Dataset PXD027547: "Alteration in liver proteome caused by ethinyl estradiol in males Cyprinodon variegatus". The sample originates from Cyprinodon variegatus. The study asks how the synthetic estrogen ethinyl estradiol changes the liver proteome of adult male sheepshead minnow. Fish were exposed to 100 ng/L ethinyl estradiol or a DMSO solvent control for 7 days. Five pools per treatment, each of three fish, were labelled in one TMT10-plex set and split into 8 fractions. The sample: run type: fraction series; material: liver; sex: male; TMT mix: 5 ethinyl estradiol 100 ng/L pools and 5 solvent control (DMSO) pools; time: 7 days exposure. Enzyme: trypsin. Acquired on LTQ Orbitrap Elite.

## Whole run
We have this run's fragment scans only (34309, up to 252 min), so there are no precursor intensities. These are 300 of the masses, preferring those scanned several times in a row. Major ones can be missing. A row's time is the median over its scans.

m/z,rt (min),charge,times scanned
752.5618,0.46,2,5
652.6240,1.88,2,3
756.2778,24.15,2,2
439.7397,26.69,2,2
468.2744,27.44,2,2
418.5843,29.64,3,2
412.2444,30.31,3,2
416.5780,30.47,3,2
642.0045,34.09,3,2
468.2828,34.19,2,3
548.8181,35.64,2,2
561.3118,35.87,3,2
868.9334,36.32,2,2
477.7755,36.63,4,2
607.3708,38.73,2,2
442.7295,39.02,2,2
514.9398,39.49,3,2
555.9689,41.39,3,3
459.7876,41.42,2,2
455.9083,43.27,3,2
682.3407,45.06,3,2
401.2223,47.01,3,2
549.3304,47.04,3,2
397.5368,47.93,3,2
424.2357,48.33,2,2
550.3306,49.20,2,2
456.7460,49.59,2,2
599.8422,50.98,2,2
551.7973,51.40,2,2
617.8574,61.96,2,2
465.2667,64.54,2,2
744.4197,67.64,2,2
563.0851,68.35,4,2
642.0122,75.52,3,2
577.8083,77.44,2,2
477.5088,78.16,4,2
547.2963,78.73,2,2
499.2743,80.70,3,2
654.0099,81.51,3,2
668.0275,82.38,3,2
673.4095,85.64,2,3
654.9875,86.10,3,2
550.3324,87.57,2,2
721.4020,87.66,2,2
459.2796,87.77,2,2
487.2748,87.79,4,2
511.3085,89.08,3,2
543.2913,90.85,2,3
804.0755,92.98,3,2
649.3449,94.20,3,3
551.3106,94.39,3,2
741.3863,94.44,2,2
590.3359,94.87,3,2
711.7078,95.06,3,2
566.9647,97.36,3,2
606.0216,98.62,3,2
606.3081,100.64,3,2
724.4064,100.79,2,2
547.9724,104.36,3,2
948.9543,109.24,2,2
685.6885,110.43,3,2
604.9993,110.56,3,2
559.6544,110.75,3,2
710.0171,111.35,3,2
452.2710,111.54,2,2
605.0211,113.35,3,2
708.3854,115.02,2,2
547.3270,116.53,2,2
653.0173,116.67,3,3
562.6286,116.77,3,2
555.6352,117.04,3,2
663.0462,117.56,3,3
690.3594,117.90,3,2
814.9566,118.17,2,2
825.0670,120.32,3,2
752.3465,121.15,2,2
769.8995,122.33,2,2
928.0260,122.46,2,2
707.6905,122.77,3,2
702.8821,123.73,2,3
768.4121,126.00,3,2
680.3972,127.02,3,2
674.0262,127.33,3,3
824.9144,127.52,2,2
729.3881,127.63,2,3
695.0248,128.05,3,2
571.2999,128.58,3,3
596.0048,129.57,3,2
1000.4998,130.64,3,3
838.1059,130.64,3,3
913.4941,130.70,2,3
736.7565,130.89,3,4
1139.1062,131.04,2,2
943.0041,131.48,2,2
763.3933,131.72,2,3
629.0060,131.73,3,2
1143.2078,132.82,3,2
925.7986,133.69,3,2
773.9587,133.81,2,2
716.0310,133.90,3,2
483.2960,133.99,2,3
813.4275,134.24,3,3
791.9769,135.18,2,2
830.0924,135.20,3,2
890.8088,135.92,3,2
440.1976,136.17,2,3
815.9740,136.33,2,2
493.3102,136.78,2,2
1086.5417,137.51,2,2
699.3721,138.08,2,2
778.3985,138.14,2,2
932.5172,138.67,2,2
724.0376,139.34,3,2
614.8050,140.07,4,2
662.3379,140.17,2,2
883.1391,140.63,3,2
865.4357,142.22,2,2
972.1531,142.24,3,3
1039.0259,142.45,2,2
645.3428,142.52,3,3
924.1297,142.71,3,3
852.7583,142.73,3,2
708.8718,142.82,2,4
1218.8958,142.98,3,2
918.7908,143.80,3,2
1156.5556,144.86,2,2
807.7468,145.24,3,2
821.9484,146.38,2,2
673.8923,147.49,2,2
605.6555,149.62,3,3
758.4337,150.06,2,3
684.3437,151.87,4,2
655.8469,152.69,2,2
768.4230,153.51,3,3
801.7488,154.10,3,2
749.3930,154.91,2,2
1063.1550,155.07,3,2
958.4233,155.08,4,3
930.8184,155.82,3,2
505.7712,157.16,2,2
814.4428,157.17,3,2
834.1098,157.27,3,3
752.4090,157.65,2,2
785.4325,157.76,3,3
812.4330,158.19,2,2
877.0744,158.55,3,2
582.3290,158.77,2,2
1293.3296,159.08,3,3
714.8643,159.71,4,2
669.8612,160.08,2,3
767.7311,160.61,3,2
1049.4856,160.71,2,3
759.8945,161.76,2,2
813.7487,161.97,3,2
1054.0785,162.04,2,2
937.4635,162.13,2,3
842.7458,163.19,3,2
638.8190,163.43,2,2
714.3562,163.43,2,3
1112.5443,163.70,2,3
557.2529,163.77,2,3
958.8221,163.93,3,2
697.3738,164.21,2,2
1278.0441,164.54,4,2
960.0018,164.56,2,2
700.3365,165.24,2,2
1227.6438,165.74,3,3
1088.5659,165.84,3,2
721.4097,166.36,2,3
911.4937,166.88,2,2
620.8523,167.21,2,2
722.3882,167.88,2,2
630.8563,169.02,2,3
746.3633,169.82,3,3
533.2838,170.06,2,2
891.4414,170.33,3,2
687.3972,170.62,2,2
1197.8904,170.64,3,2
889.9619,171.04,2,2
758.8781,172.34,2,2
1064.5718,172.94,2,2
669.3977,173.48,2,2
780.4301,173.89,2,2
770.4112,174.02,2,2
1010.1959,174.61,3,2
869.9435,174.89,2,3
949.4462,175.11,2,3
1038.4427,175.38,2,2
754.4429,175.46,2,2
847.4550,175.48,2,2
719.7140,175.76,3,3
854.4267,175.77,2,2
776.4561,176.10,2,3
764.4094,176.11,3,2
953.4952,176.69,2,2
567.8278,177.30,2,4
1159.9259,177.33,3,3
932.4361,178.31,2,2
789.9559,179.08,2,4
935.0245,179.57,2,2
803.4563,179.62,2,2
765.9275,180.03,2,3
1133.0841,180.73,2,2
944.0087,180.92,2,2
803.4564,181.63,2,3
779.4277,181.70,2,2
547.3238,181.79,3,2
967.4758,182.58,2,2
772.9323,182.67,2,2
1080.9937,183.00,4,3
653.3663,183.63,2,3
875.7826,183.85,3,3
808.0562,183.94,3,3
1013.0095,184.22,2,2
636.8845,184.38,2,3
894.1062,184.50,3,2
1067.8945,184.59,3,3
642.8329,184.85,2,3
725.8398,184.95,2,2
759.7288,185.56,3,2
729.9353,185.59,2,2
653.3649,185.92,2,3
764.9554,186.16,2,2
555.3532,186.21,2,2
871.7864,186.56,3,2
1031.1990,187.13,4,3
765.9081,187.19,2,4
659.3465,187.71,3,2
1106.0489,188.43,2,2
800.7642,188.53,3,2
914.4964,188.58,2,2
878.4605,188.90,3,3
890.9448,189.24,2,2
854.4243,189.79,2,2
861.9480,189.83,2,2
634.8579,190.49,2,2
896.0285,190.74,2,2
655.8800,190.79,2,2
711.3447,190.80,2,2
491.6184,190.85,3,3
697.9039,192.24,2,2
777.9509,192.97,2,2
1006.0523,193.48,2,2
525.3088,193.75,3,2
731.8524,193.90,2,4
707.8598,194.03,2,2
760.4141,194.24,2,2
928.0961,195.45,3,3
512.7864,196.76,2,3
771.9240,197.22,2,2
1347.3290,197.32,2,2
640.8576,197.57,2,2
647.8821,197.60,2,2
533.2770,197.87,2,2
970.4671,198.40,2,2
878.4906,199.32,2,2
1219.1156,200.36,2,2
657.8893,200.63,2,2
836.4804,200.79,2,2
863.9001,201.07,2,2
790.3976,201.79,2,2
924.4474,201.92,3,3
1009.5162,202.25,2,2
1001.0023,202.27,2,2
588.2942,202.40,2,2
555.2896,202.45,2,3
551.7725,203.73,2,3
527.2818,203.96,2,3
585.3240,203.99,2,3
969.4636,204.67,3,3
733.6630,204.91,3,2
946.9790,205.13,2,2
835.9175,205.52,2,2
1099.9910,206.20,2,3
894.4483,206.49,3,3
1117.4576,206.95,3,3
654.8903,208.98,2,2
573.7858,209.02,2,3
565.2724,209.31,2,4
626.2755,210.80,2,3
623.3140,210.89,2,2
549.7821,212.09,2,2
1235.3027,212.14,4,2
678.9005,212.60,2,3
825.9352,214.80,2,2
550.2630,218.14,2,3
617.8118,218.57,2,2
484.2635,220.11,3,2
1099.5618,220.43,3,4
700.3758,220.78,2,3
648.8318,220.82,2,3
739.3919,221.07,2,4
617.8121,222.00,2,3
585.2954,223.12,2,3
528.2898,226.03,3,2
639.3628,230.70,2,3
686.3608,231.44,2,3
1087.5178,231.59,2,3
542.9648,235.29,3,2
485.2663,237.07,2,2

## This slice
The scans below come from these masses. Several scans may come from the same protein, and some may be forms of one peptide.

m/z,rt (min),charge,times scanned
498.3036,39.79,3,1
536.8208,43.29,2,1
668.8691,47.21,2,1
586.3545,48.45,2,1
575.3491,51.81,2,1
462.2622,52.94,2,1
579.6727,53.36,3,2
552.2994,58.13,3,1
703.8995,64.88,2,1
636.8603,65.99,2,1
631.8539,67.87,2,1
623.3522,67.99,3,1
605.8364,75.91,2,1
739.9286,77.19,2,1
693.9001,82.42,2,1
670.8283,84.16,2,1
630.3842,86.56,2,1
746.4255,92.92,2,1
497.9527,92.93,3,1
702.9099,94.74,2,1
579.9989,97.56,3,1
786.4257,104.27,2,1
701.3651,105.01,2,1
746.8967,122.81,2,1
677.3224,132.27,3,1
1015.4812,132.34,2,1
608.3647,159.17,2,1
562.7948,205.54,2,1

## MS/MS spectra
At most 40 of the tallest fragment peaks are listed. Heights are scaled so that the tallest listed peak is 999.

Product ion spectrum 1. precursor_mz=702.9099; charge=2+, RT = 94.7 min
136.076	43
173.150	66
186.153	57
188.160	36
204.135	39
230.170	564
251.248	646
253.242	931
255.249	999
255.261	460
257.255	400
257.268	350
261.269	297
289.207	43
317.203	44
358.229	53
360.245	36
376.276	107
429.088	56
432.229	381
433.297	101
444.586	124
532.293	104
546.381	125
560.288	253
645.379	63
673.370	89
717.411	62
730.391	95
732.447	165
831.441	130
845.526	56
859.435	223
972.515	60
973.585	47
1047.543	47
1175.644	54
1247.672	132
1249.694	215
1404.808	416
Peaks accounted for: 230.170 [intact tag] | 289.207 [a1] | 317.203 [b1] | 376.276 [y1] | 432.229 [b2] | 433.297 [y2] | 532.293 [a3] | 546.381 [y3] | 560.288 [b3] | 645.379 [a4] | 673.370 [b4] | 730.391 [b5] | 732.447 [y5] | 831.441 [a6] | 845.526 [y6] | 859.435 [b6] | 972.515 [b7] | 973.585 [y7] | 1404.808 [parent]
Sequence: [+229.1629]-SDQLGELGK[+229.1629] (prob. 99%)

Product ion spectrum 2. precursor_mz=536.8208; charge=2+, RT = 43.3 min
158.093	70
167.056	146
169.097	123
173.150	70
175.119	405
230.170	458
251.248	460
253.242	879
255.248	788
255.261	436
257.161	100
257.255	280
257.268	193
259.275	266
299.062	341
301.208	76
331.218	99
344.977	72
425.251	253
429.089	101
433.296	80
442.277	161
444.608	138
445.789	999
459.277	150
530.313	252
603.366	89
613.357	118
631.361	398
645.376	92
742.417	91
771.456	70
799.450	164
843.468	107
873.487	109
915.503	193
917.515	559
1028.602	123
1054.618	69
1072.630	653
Peaks accounted for: 158.093 [y1-NH3] | 175.119 [y1] | 230.170 [intact tag] | 257.161 [y2-NH3] | 331.218 [b1] | 425.251 [y4-NH3] | 442.277 [y4] | 459.277 [b2] | 530.313 [b3] | 603.366 [a4] | 631.361 [b4] | 742.417 [y7] | 771.456 [a6] | 799.450 [b6] | 1072.630 [parent]
Sequence: [+229.1629]-TQATPAVR (prob. 99%)

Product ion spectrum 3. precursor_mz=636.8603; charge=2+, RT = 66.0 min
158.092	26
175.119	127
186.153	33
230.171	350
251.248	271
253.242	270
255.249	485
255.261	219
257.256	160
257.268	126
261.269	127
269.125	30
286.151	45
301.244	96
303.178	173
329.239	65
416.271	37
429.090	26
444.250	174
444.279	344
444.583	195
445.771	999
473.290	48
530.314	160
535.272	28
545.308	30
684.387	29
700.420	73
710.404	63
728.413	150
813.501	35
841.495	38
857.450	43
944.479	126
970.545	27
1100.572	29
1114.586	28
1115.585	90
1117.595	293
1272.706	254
Peaks accounted for: 158.092 [y1-NH3] | 175.119 [y1] | 230.171 [intact tag] | 286.151 [y2-NH3] | 301.244 [a1] | 303.178 [y2] | 329.239 [b1] | 416.271 [b2] | 473.290 [b3] | 530.314 [b4] | 545.308 [y4] | 700.420 [a6] | 710.404 [b6-H2O] | 728.413 [b6] | 813.501 [a7] | 841.495 [b7] | 857.450 [y8] | 944.479 [y9] | 970.545 [b8] | 1272.706 [parent]
Sequence: [+229.1629]-VSGGPTLEQR (prob. 99%)

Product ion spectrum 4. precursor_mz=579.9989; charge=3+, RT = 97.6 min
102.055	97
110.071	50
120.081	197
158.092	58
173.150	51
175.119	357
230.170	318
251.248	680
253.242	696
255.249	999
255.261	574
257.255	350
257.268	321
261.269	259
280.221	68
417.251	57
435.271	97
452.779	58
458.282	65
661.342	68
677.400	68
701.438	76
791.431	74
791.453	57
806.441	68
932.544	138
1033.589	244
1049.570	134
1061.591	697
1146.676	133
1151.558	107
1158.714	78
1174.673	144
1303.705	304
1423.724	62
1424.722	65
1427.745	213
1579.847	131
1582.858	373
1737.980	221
Peaks accounted for: 102.055 [E immonium] | 120.081 [F immonium] | 158.092 [y1-NH3] | 175.119 [y1] | 230.170 [intact tag] | 435.271 [y3] | 677.400 [y5] | 806.441 [y6] | 932.544 [b4] | 1033.589 [a5] | 1061.591 [b5] | 1146.676 [a6] | 1151.558 [y9] | 1174.673 [b6] | 1303.705 [b7] | 1737.980 [parent]
Sequence: [+229.1629]-K[+229.1629]SEEEIEFLR (prob. 99%)

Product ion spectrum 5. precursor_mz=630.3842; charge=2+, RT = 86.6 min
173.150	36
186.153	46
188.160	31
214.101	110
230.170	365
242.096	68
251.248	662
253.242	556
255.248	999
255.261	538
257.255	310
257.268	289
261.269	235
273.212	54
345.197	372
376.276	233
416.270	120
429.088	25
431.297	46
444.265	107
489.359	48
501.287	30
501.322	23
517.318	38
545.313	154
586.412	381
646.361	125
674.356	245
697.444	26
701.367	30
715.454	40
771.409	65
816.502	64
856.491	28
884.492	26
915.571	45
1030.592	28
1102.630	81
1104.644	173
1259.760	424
Peaks accounted for: 230.170 [intact tag] | 345.197 [b1] | 376.276 [y1] | 416.270 [a2] | 444.265 [b2] | 489.359 [y2] | 517.318 [a3] | 545.313 [b3] | 586.412 [y3] | 646.361 [a4] | 674.356 [b4] | 697.444 [y4-H2O] | 715.454 [y4] | 771.409 [b5] | 816.502 [y5] | 856.491 [a6] | 884.492 [b6] | 915.571 [y6] | 1259.760 [parent]
Sequence: [+229.1629]-DVTEPLK[+229.1629] (prob. 99%)

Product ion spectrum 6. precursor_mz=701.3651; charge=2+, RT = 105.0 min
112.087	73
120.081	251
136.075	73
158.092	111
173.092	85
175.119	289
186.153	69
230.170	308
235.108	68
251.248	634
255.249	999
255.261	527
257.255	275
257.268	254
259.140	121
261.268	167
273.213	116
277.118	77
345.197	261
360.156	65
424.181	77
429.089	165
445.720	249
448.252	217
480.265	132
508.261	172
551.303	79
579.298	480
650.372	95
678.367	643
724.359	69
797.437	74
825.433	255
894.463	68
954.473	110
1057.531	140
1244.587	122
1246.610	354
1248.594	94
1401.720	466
Peaks accounted for: 112.087 [R-NH3 immonium] | 120.081 [F immonium] | 136.075 [Y immonium] | 158.092 [y1-NH3] | 175.119 [y1] | 230.170 [intact tag] | 259.140 [y2-NH3] | 345.197 [b1] | 448.252 [y4] | 480.265 [a2] | 508.261 [b2] | 551.303 [a3] | 579.298 [b3] | 650.372 [a4] | 678.367 [b4] | 724.359 [y6] | 797.437 [a5] | 825.433 [b5] | 894.463 [y8] | 954.473 [b6] | 1057.531 [y9] | 1401.720 [parent]
Sequence: [+229.1629]-DYAVFETATR (prob. 99%)

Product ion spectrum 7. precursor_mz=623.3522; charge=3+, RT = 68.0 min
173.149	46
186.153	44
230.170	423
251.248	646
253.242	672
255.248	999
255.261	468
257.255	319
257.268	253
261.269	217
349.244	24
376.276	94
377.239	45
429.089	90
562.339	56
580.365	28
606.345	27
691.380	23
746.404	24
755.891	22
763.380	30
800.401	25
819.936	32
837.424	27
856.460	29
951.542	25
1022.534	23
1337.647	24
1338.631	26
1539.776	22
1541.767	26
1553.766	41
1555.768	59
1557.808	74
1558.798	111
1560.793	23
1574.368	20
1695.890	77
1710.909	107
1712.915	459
Peaks accounted for: 230.170 [intact tag] | 349.244 [a1] | 376.276 [y1] | 377.239 [b1] | 562.339 [y3] | 606.345 [a3] | 691.380 [y4] | 746.404 [y9++] | 763.380 [b4]
Sequence: [+229.1629]-FQEEGK[+229.1629]EGEK[+229.1629] (prob. 90%)

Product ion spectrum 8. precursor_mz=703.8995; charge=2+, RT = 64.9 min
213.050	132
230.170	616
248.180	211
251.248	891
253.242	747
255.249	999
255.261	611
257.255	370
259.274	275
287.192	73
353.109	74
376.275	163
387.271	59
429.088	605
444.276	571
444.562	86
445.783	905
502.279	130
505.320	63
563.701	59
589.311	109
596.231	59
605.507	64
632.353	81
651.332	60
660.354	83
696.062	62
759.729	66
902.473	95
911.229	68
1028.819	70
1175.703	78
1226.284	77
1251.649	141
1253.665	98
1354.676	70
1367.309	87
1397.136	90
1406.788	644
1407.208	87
Peaks accounted for: 230.170 [intact tag] | 287.192 [b1] | 376.275 [y1] | 502.279 [b3] | 505.320 [y2] | 589.311 [b4] | 632.353 [a5] | 660.354 [b5] | 902.473 [b7] | 1406.788 [parent]
Sequence: [+229.1629]-GTNSALEEK[+229.1629] (prob. 90%)

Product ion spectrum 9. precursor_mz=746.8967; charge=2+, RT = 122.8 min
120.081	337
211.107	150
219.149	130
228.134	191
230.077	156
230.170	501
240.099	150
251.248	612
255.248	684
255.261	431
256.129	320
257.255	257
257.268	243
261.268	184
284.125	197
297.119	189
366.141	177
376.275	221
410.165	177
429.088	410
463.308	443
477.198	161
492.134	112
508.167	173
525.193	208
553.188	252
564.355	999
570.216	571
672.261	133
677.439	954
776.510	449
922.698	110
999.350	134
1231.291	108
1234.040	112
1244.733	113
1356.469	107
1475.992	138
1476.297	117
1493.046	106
Peaks accounted for: no ion series assigned
Sequence: unidentified

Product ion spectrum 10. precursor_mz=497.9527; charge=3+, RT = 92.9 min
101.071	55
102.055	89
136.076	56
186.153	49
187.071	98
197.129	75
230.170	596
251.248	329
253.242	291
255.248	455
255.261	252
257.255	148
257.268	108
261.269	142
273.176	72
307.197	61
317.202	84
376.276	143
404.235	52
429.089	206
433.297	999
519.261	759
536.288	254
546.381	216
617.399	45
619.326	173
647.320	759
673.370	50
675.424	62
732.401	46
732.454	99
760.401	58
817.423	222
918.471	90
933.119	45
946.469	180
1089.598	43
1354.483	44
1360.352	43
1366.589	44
Against scan 1, this peptide measures about 87.03 Da heavier. Recurring here: that scan's b1, y1, y2 and y3. Moved by the same mass: that scan's b2 to 519.261 (b3 here), b3 to 647.320 (b4 here), b4 to 760.401 (b5 here), b5 to 817.423 (b6 here), b6 to 946.469 (b7 here).
Peaks accounted for: 101.071 [Q immonium] | 102.055 [E immonium] | 187.071 [int(GE)] | 230.170 [intact tag] | 317.202 [b1] | 376.276 [y1] | 404.235 [b2] | 433.297 [y2] | 519.261 [b3] | 546.381 [y3] | 619.326 [a4] | 647.320 [b4] | 675.424 [y4] | 760.401 [b5] | 817.423 [b6] | 918.471 [a7] | 946.469 [b7]
Sequence: [+229.1629]-SSDQLGELGK[+229.1629] (prob. 99%)

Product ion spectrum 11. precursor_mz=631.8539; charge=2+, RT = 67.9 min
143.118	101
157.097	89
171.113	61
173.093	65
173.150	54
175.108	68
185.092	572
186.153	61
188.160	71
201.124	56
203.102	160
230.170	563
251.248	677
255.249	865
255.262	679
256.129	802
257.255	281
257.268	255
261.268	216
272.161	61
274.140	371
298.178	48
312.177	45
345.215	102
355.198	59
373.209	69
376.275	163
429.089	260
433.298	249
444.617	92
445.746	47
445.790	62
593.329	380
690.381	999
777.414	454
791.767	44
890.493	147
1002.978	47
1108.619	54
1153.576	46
Peaks accounted for: 143.118 [int(AV-CO)] | 171.113 [int(AV)] | 173.093 [int(TA)] | 175.108 [a2] | 185.092 [b2-H2O] | 201.124 [int(LS)] | 203.102 [b2] | 230.170 [intact tag] | 256.129 [b3-H2O] | 272.161 [int(TAV)] | 274.140 [b3] | 298.178 [int(LSP)] | 345.215 [a4] | 355.198 [b4-H2O] | 373.209 [b4] | 376.275 [y1] | 433.298 [y2] | 593.329 [y3] | 690.381 [y4] | 777.414 [y5] | 890.493 [y6]
Sequence: TTAVLSPC[+57.0215]GK[+229.1629] (prob. 99%)

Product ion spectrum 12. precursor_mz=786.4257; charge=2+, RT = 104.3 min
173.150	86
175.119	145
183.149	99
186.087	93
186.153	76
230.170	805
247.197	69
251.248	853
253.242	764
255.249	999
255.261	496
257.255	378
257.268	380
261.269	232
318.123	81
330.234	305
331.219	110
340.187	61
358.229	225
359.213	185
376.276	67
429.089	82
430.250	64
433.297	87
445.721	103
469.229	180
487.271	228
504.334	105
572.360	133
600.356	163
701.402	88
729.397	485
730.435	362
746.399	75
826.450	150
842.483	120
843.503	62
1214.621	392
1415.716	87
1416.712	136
Peaks accounted for: 175.119 [y1] | 230.170 [intact tag] | 318.123 [y2-NH3] | 330.234 [a1] | 358.229 [b1] | 746.399 [y6] | 826.450 [b5] | 1214.621 [y10]
Sequence: [+229.1629]-QPIEEIGQIC[+57.0215]R (prob. 90%)

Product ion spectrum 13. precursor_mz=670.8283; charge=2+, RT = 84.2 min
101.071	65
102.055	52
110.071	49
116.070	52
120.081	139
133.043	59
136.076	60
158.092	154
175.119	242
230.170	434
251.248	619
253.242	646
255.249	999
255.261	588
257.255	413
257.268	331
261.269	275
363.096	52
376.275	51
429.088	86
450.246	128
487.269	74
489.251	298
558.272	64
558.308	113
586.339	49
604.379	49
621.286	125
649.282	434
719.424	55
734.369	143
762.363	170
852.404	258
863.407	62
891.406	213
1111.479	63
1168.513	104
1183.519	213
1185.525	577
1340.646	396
Peaks accounted for: 101.071 [Q immonium] | 102.055 [E immonium] | 120.081 [F immonium] | 133.043 [C(cam) immonium] | 158.092 [y1-NH3] | 175.119 [y1] | 230.170 [intact tag] | 363.096 [int(SDC[+57.0215])] | 450.246 [y3] | 489.251 [b3] | 621.286 [a4] | 649.282 [b4] | 734.369 [a5] | 762.363 [b5] | 852.404 [y6] | 891.406 [b6] | 1340.646 [parent]
Sequence: [+229.1629]-GSDC[+57.0215]LEQFR (prob. 99%)

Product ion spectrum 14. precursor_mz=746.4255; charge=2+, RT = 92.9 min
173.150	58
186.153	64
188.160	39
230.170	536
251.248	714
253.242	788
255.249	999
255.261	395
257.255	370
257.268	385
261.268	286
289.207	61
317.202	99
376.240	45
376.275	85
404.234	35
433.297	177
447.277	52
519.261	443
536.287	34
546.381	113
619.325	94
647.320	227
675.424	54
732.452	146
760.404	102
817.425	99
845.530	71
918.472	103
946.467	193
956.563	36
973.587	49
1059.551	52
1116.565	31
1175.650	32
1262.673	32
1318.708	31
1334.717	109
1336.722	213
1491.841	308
The same neutral mass as scan 10, in a different charge state and at about the same time. The peaks in common include that scan's b4, b5, b6, b7, y1, y2, y3 and y4.
Peaks accounted for: 230.170 [intact tag] | 289.207 [a1] | 317.202 [b1] | 376.240 [a2] | 376.275 [y1] | 404.234 [b2] | 433.297 [y2] | 519.261 [b3] | 546.381 [y3] | 619.325 [a4] | 647.320 [b4] | 675.424 [y4] | 732.452 [y5] | 760.404 [b5] | 817.425 [b6] | 845.530 [y6] | 918.472 [a7] | 946.467 [b7] | 956.563 [y7-NH3] | 973.587 [y7] | 1059.551 [b8] | 1116.565 [b9] | 1175.650 [y9] | 1491.841 [parent]
Sequence: [+229.1629]-SSDQLGELGK[+229.1629] (prob. 99%)

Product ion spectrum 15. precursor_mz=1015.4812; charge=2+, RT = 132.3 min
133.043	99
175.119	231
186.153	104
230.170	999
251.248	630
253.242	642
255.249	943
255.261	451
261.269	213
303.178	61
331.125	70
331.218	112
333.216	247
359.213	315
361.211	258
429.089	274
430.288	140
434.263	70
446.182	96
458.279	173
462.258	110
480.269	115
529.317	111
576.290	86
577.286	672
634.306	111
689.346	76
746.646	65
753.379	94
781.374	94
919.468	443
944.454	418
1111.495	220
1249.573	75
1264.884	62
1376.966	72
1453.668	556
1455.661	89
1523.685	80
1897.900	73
Peaks accounted for: 133.043 [C(cam) immonium] | 175.119 [y1] | 230.170 [intact tag] | 303.178 [y2] | 331.125 [int(SGAD)] | 333.216 [a1] | 361.211 [b1] | 434.263 [a2] | 446.182 [y3-NH3] | 462.258 [b2] | 919.468 [y7] | 1249.573 [y11]
Sequence: [+229.1629]-MTNGFSGADLTEIC[+57.0215]QR picked at isotope +1 (prob. 90%)

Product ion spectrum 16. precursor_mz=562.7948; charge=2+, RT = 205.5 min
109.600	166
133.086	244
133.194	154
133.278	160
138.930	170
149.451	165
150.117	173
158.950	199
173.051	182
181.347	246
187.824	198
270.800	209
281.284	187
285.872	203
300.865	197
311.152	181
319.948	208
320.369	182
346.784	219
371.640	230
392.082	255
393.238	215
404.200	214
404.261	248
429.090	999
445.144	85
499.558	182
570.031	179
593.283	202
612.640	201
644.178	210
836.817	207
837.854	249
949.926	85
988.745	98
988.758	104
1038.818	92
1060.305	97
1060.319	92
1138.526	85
Peaks accounted for: no ion series assigned
Sequence: unidentified

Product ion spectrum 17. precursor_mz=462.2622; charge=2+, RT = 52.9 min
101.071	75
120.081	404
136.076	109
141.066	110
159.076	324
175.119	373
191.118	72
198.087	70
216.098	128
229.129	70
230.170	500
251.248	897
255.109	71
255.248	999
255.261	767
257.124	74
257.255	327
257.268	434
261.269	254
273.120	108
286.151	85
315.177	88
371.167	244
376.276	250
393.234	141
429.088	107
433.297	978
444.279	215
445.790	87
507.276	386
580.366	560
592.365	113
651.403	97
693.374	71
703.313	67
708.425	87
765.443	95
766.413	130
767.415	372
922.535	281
Peaks accounted for: 120.081 [F immonium] | 141.066 [b2-H2O] | 159.076 [b2] | 198.087 [b3-H2O] | 216.098 [b3] | 230.170 [intact tag] | 255.109 [b4-H2O] | 257.124 [int(AGGA)] | 273.120 [b4] | 376.276 [y1] | 433.297 [y2] | 580.366 [y3] | 651.403 [y4] | 708.425 [y5] | 765.443 [y6]
Sequence: SAGGAFGK[+229.1629] (prob. 99%)

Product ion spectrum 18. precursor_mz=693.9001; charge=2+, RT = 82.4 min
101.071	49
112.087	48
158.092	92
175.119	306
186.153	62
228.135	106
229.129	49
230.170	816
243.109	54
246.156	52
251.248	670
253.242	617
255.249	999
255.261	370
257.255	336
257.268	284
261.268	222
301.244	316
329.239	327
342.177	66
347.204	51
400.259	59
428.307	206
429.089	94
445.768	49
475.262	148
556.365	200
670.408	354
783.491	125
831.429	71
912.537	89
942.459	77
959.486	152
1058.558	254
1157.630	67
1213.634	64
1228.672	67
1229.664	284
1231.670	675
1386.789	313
Peaks accounted for: 101.071 [Q immonium] | 112.087 [R-NH3 immonium] | 158.092 [y1-NH3] | 175.119 [y1] | 229.129 [y2-NH3] | 230.170 [intact tag] | 246.156 [y2] | 301.244 [a1] | 329.239 [b1] | 342.177 [int(VQN)] | 347.204 [y3] | 428.307 [b2] | 475.262 [y4] | 556.365 [b3] | 670.408 [b4] | 783.491 [b5] | 831.429 [y7] | 912.537 [b6] | 942.459 [y8-NH3] | 959.486 [y8] | 1058.558 [y9] | 1386.789 [parent]
Sequence: [+229.1629]-VVQNLEQTAR (prob. 99%)

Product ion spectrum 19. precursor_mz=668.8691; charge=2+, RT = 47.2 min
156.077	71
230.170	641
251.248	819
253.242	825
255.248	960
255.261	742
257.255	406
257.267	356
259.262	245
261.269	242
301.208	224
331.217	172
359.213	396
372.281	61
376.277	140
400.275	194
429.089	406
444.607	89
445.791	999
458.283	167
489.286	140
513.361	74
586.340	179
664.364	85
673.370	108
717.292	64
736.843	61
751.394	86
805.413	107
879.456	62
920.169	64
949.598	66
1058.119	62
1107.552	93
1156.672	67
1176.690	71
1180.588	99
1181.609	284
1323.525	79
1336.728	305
Peaks accounted for: 230.170 [intact tag] | 331.217 [a1] | 359.213 [b1] | 376.277 [y1] | 458.283 [b2] | 586.340 [b3] | 664.364 [y3] | 673.370 [b4] | 751.394 [y4] | 879.456 [y5] | 1336.728 [parent]
Sequence: [+229.1629]-EVQSC[+57.0215]QK[+229.1629] (prob. 90%)

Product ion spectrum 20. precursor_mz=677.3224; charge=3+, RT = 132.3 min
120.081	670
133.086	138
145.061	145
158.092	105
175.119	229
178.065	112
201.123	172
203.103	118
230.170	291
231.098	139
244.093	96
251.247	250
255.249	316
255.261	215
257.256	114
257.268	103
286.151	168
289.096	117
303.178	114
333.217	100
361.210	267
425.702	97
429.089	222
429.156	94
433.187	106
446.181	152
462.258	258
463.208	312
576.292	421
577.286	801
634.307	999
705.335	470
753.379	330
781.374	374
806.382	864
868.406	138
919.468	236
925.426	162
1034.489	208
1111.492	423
Peaks accounted for: no ion series assigned
Sequence: no confident match

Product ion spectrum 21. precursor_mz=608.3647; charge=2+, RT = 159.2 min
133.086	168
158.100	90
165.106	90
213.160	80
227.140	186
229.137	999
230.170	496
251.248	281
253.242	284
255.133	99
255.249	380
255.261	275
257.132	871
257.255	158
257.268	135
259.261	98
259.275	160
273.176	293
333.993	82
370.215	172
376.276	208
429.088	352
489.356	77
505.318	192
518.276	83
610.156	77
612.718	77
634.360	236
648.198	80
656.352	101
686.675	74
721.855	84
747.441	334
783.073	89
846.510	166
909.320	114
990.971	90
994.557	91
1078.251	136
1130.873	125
Peaks accounted for: no ion series assigned
Sequence: unidentified

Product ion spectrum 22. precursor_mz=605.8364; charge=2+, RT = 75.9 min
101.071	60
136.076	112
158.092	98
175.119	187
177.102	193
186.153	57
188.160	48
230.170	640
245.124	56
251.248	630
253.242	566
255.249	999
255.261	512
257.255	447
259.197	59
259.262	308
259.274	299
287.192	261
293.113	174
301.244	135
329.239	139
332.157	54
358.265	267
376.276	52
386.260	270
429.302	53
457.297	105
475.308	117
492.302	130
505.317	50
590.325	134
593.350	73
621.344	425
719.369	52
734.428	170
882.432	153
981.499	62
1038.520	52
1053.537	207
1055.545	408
Peaks accounted for: 101.071 [Q immonium] | 136.076 [Y immonium] | 158.092 [y1-NH3] | 175.119 [y1] | 230.170 [intact tag] | 245.124 [y2-NH3] | 301.244 [a1] | 329.239 [b1] | 332.157 [y3-NH3] | 492.302 [b2] | 590.325 [y5] | 593.350 [a3] | 621.344 [b3] | 719.369 [y6] | 734.428 [b4] | 882.432 [y7]
Sequence: [+229.1629]-VYELQSSR (prob. 99%)

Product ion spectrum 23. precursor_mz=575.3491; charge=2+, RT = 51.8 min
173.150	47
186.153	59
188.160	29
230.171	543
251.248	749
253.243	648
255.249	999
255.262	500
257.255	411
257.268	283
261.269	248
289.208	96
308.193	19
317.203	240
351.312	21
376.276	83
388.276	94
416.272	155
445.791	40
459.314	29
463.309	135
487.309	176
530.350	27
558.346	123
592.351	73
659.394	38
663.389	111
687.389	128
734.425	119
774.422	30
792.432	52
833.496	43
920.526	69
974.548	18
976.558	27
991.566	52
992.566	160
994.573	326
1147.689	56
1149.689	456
Peaks accounted for: 230.171 [intact tag] | 289.208 [a1] | 317.203 [b1] | 376.276 [y1] | 388.276 [a2] | 416.272 [b2] | 459.314 [a3] | 463.309 [y2] | 487.309 [b3] | 530.350 [a4] | 558.346 [b4] | 592.351 [y3] | 659.394 [a5] | 663.389 [y4] | 687.389 [b5] | 734.425 [y5] | 774.422 [b6] | 833.496 [y6] | 1149.689 [parent]
Sequence: [+229.1629]-SVAAESK[+229.1629] (prob. 99%)

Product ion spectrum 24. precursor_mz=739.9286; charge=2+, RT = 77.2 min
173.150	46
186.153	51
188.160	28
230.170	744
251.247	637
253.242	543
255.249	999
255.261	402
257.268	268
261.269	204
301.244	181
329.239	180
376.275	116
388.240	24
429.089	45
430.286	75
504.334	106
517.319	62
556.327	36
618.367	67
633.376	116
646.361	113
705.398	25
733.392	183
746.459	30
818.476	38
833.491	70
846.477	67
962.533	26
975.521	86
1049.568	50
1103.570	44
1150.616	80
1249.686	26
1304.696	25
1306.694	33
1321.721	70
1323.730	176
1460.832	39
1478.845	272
Peaks accounted for: 230.170 [intact tag] | 301.244 [a1] | 329.239 [b1] | 376.275 [y1] | 430.286 [b2] | 504.334 [y2] | 517.319 [b3] | 618.367 [a4] | 633.376 [y3] | 646.361 [b4] | 705.398 [a5] | 733.392 [b5] | 746.459 [y4] | 818.476 [a6] | 833.491 [y5] | 846.477 [b6] | 962.533 [y6] | 975.521 [b7] | 1049.568 [y7] | 1103.570 [b8] | 1150.616 [y8] | 1478.845 [parent]
Sequence: [+229.1629]-VTSESIEQK[+229.1629] (prob. 99%)

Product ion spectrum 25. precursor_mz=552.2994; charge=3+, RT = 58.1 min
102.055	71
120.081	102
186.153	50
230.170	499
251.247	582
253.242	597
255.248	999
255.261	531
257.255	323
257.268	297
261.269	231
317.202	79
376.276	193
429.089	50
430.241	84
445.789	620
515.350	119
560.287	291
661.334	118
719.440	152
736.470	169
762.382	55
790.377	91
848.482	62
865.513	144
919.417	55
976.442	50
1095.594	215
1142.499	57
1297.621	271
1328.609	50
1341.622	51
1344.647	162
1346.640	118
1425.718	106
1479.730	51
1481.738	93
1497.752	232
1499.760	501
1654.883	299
Peaks accounted for: 102.055 [E immonium] | 120.081 [F immonium] | 230.170 [intact tag] | 317.202 [b1] | 376.276 [y1] | 515.350 [y2-NH3] | 560.287 [b3] | 661.334 [b4] | 719.440 [y4-NH3] | 736.470 [y4] | 762.382 [a5] | 790.377 [b5] | 848.482 [y5-NH3] | 865.513 [y5] | 919.417 [b6] | 976.442 [b7] | 1095.594 [y7] | 1654.883 [parent]
Sequence: [+229.1629]-SQDTEEGFRK[+229.1629] (prob. 99%)

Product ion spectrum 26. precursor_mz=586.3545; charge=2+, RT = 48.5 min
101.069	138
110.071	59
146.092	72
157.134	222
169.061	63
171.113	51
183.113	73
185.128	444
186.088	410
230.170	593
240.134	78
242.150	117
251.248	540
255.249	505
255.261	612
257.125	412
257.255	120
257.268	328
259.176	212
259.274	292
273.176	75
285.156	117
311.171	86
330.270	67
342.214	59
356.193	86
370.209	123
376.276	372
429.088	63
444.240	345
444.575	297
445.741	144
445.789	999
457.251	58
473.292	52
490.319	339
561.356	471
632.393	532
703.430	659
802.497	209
Peaks accounted for: 157.134 [a2] | 185.128 [b2] | 230.170 [intact tag] | 242.150 [b3] | 257.125 [int(AGQ)] | 285.156 [int(GQV)] | 342.214 [a4] | 356.193 [int(AGQV)] | 370.209 [b4] | 376.276 [y1] | 473.292 [y2-NH3] | 490.319 [y2] | 561.356 [y3] | 632.393 [y4] | 703.430 [y5] | 802.497 [y6]
Sequence: IAGQVAAANK[+229.1629] (prob. 99%)

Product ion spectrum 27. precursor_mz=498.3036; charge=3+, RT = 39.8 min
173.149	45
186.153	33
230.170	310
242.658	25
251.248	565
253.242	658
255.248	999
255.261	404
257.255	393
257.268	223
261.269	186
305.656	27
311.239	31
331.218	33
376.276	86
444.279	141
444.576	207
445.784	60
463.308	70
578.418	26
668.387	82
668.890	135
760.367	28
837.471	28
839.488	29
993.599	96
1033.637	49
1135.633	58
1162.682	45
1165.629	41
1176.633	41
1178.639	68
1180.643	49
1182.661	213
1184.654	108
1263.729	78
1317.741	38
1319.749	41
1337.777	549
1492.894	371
Peaks accounted for: 230.170 [intact tag] | 331.218 [b1] | 376.276 [y1] | 760.367 [b5] | 1033.637 [y5] | 1162.682 [y6] | 1492.894 [parent]
Sequence: [+229.1629]-TEGNEK[+229.1629]K[+229.1629] (prob. 90%)

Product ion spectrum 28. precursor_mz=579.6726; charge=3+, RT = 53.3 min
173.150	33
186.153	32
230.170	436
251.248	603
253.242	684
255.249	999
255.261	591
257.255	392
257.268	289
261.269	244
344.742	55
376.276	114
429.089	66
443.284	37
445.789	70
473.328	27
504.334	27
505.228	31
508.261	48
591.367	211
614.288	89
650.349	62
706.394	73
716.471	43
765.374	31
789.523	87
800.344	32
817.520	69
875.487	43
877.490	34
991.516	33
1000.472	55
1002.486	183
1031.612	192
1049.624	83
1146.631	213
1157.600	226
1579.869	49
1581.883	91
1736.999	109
Peaks accounted for: 230.170 [intact tag] | 376.276 [y1] | 504.334 [y2] | 591.367 [y3] | 706.394 [y4] | 716.471 [b2] | 789.523 [a3] | 817.520 [b3] | 1031.612 [b5] | 1146.631 [b6] | 1736.999 [parent]
Sequence: [+229.1629]-K[+229.1629]ETVDN[+0.9840]SQK[+229.1629] (prob. 99%)

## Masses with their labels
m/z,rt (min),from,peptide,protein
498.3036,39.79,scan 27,[+229.1629]-TEGNEK[+229.1629]K[+229.1629],Tyrosine 3-monooxygenase/tryptophan 5-monooxygenase activation protein beta (A0A3Q2DUI8)
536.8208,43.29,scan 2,[+229.1629]-TQATPAVR,Dihydrolipoamide acetyltransferase component of pyruvate dehydrogenase complex (A0A3Q2D7W0)
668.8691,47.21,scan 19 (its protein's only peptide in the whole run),[+229.1629]-EVQSC[+57.0215]QK[+229.1629],Plectin a (A0A3Q2EA17) (rests on one peptide)
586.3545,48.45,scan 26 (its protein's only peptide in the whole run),IAGQVAAANK[+229.1629],Small ribosomal subunit protein eS19 (A0A3Q2EAQ2) (rests on one peptide)
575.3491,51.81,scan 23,[+229.1629]-SVAAESK[+229.1629],"Very long-chain specific acyl-CoA dehydrogenase, mitochondrial (A0A3Q2CGW1)"
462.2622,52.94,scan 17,SAGGAFGK[+229.1629],"ATPase inhibitor, mitochondrial (A0A3Q2D9N0)"
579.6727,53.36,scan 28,[+229.1629]-K[+229.1629]ETVDN[+0.9840]SQK[+229.1629],Tyrosine 3-monooxygenase/tryptophan 5-monooxygenase activation protein beta (A0A3Q2DUI8)
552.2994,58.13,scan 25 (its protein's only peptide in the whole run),[+229.1629]-SQDTEEGFRK[+229.1629],MYG1 exonuclease (A0A3Q2CRR2) (rests on one peptide)
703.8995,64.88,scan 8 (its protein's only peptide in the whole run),[+229.1629]-GTNSALEEK[+229.1629],"Guanosine-3',5'-bis(diphosphate) 3'-pyrophosphohydrolase MESH1 (A0A3Q2DQS5) (rests on one peptide)"
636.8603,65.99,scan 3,[+229.1629]-VSGGPTLEQR,EIF3L
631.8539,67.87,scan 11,TTAVLSPC[+57.0215]GK[+229.1629],"Very long-chain specific acyl-CoA dehydrogenase, mitochondrial (A0A3Q2CGW1)"
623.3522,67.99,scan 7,[+229.1629]-FQEEGK[+229.1629]EGEK[+229.1629],Arp2/3 complex 34 kDa subunit (A0A3Q2DNW0)
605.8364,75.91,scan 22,[+229.1629]-VYELQSSR,EIF3L
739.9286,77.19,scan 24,[+229.1629]-VTSESIEQK[+229.1629],EIF3L
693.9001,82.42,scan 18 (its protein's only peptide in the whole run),[+229.1629]-VVQNLEQTAR,Translin (A0A3Q2EIH1) (rests on one peptide)
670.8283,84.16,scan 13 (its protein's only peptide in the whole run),[+229.1629]-GSDC[+57.0215]LEQFR,Coiled-coil-helix-coiled-coil-helix domain containing 4b (A0A3Q2CGY7) (rests on one peptide)
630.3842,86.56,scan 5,[+229.1629]-DVTEPLK[+229.1629],Dihydrolipoamide acetyltransferase component of pyruvate dehydrogenase complex (A0A3Q2D7W0)
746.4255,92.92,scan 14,[+229.1629]-SSDQLGELGK[+229.1629],"ATPase inhibitor, mitochondrial (A0A3Q2D9N0)"
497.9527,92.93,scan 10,[+229.1629]-SSDQLGELGK[+229.1629],"ATPase inhibitor, mitochondrial (A0A3Q2D9N0)"
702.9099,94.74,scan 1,[+229.1629]-SDQLGELGK[+229.1629],"ATPase inhibitor, mitochondrial (A0A3Q2D9N0)"
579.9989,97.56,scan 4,[+229.1629]-K[+229.1629]SEEEIEFLR,EIF3L
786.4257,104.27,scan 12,[+229.1629]-QPIEEIGQIC[+57.0215]R,Cysteine desulfurase (A0A3Q2CA31)
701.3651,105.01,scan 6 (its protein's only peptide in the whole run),[+229.1629]-DYAVFETATR,"Isocitrate dehydrogenase [NAD] subunit, mitochondrial (A0A3Q2DIU5) (rests on one peptide)"
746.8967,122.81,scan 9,not assigned,-
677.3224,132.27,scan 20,not assigned,-
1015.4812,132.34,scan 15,[+229.1629]-MTNGFSGADLTEIC[+57.0215]QR picked at isotope +1,Transitional endoplasmic reticulum ATPase (A0A3Q2CVW5)
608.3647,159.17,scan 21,not assigned,-
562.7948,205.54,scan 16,not assigned,-

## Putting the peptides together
- Scans 1, 10, 14 and 17: 3 peptides of ATPase inhibitor, mitochondrial (A0A3Q2D9N0). These scans cover residues 21-30 and 44-51 of its 108 residues.
- Scans 2 and 5: 2 peptides of Dihydrolipoamide acetyltransferase component of pyruvate dehydrogenase complex (A0A3Q2D7W0). These scans cover residues 174-181 and 265-271 of its 496 residues.
- Scans 3, 4, 22 and 24: 4 peptides of Eukaryotic translation initiation factor 3 subunit L (EIF3L, A0A3Q2C6V5). These scans cover residues 66-82, 139-148 and 202-211 of its 570 residues.
- Scans 11 and 23: 2 peptides of Very long-chain specific acyl-CoA dehydrogenase, mitochondrial (A0A3Q2CGW1). These scans cover residues 69-75 and 234-243 of its 658 residues.
- Scans 27 and 28: 2 peptides of Tyrosine 3-monooxygenase/tryptophan 5-monooxygenase activation protein beta (A0A3Q2DUI8). These scans cover residues 69-75 and 139-147 of its 244 residues.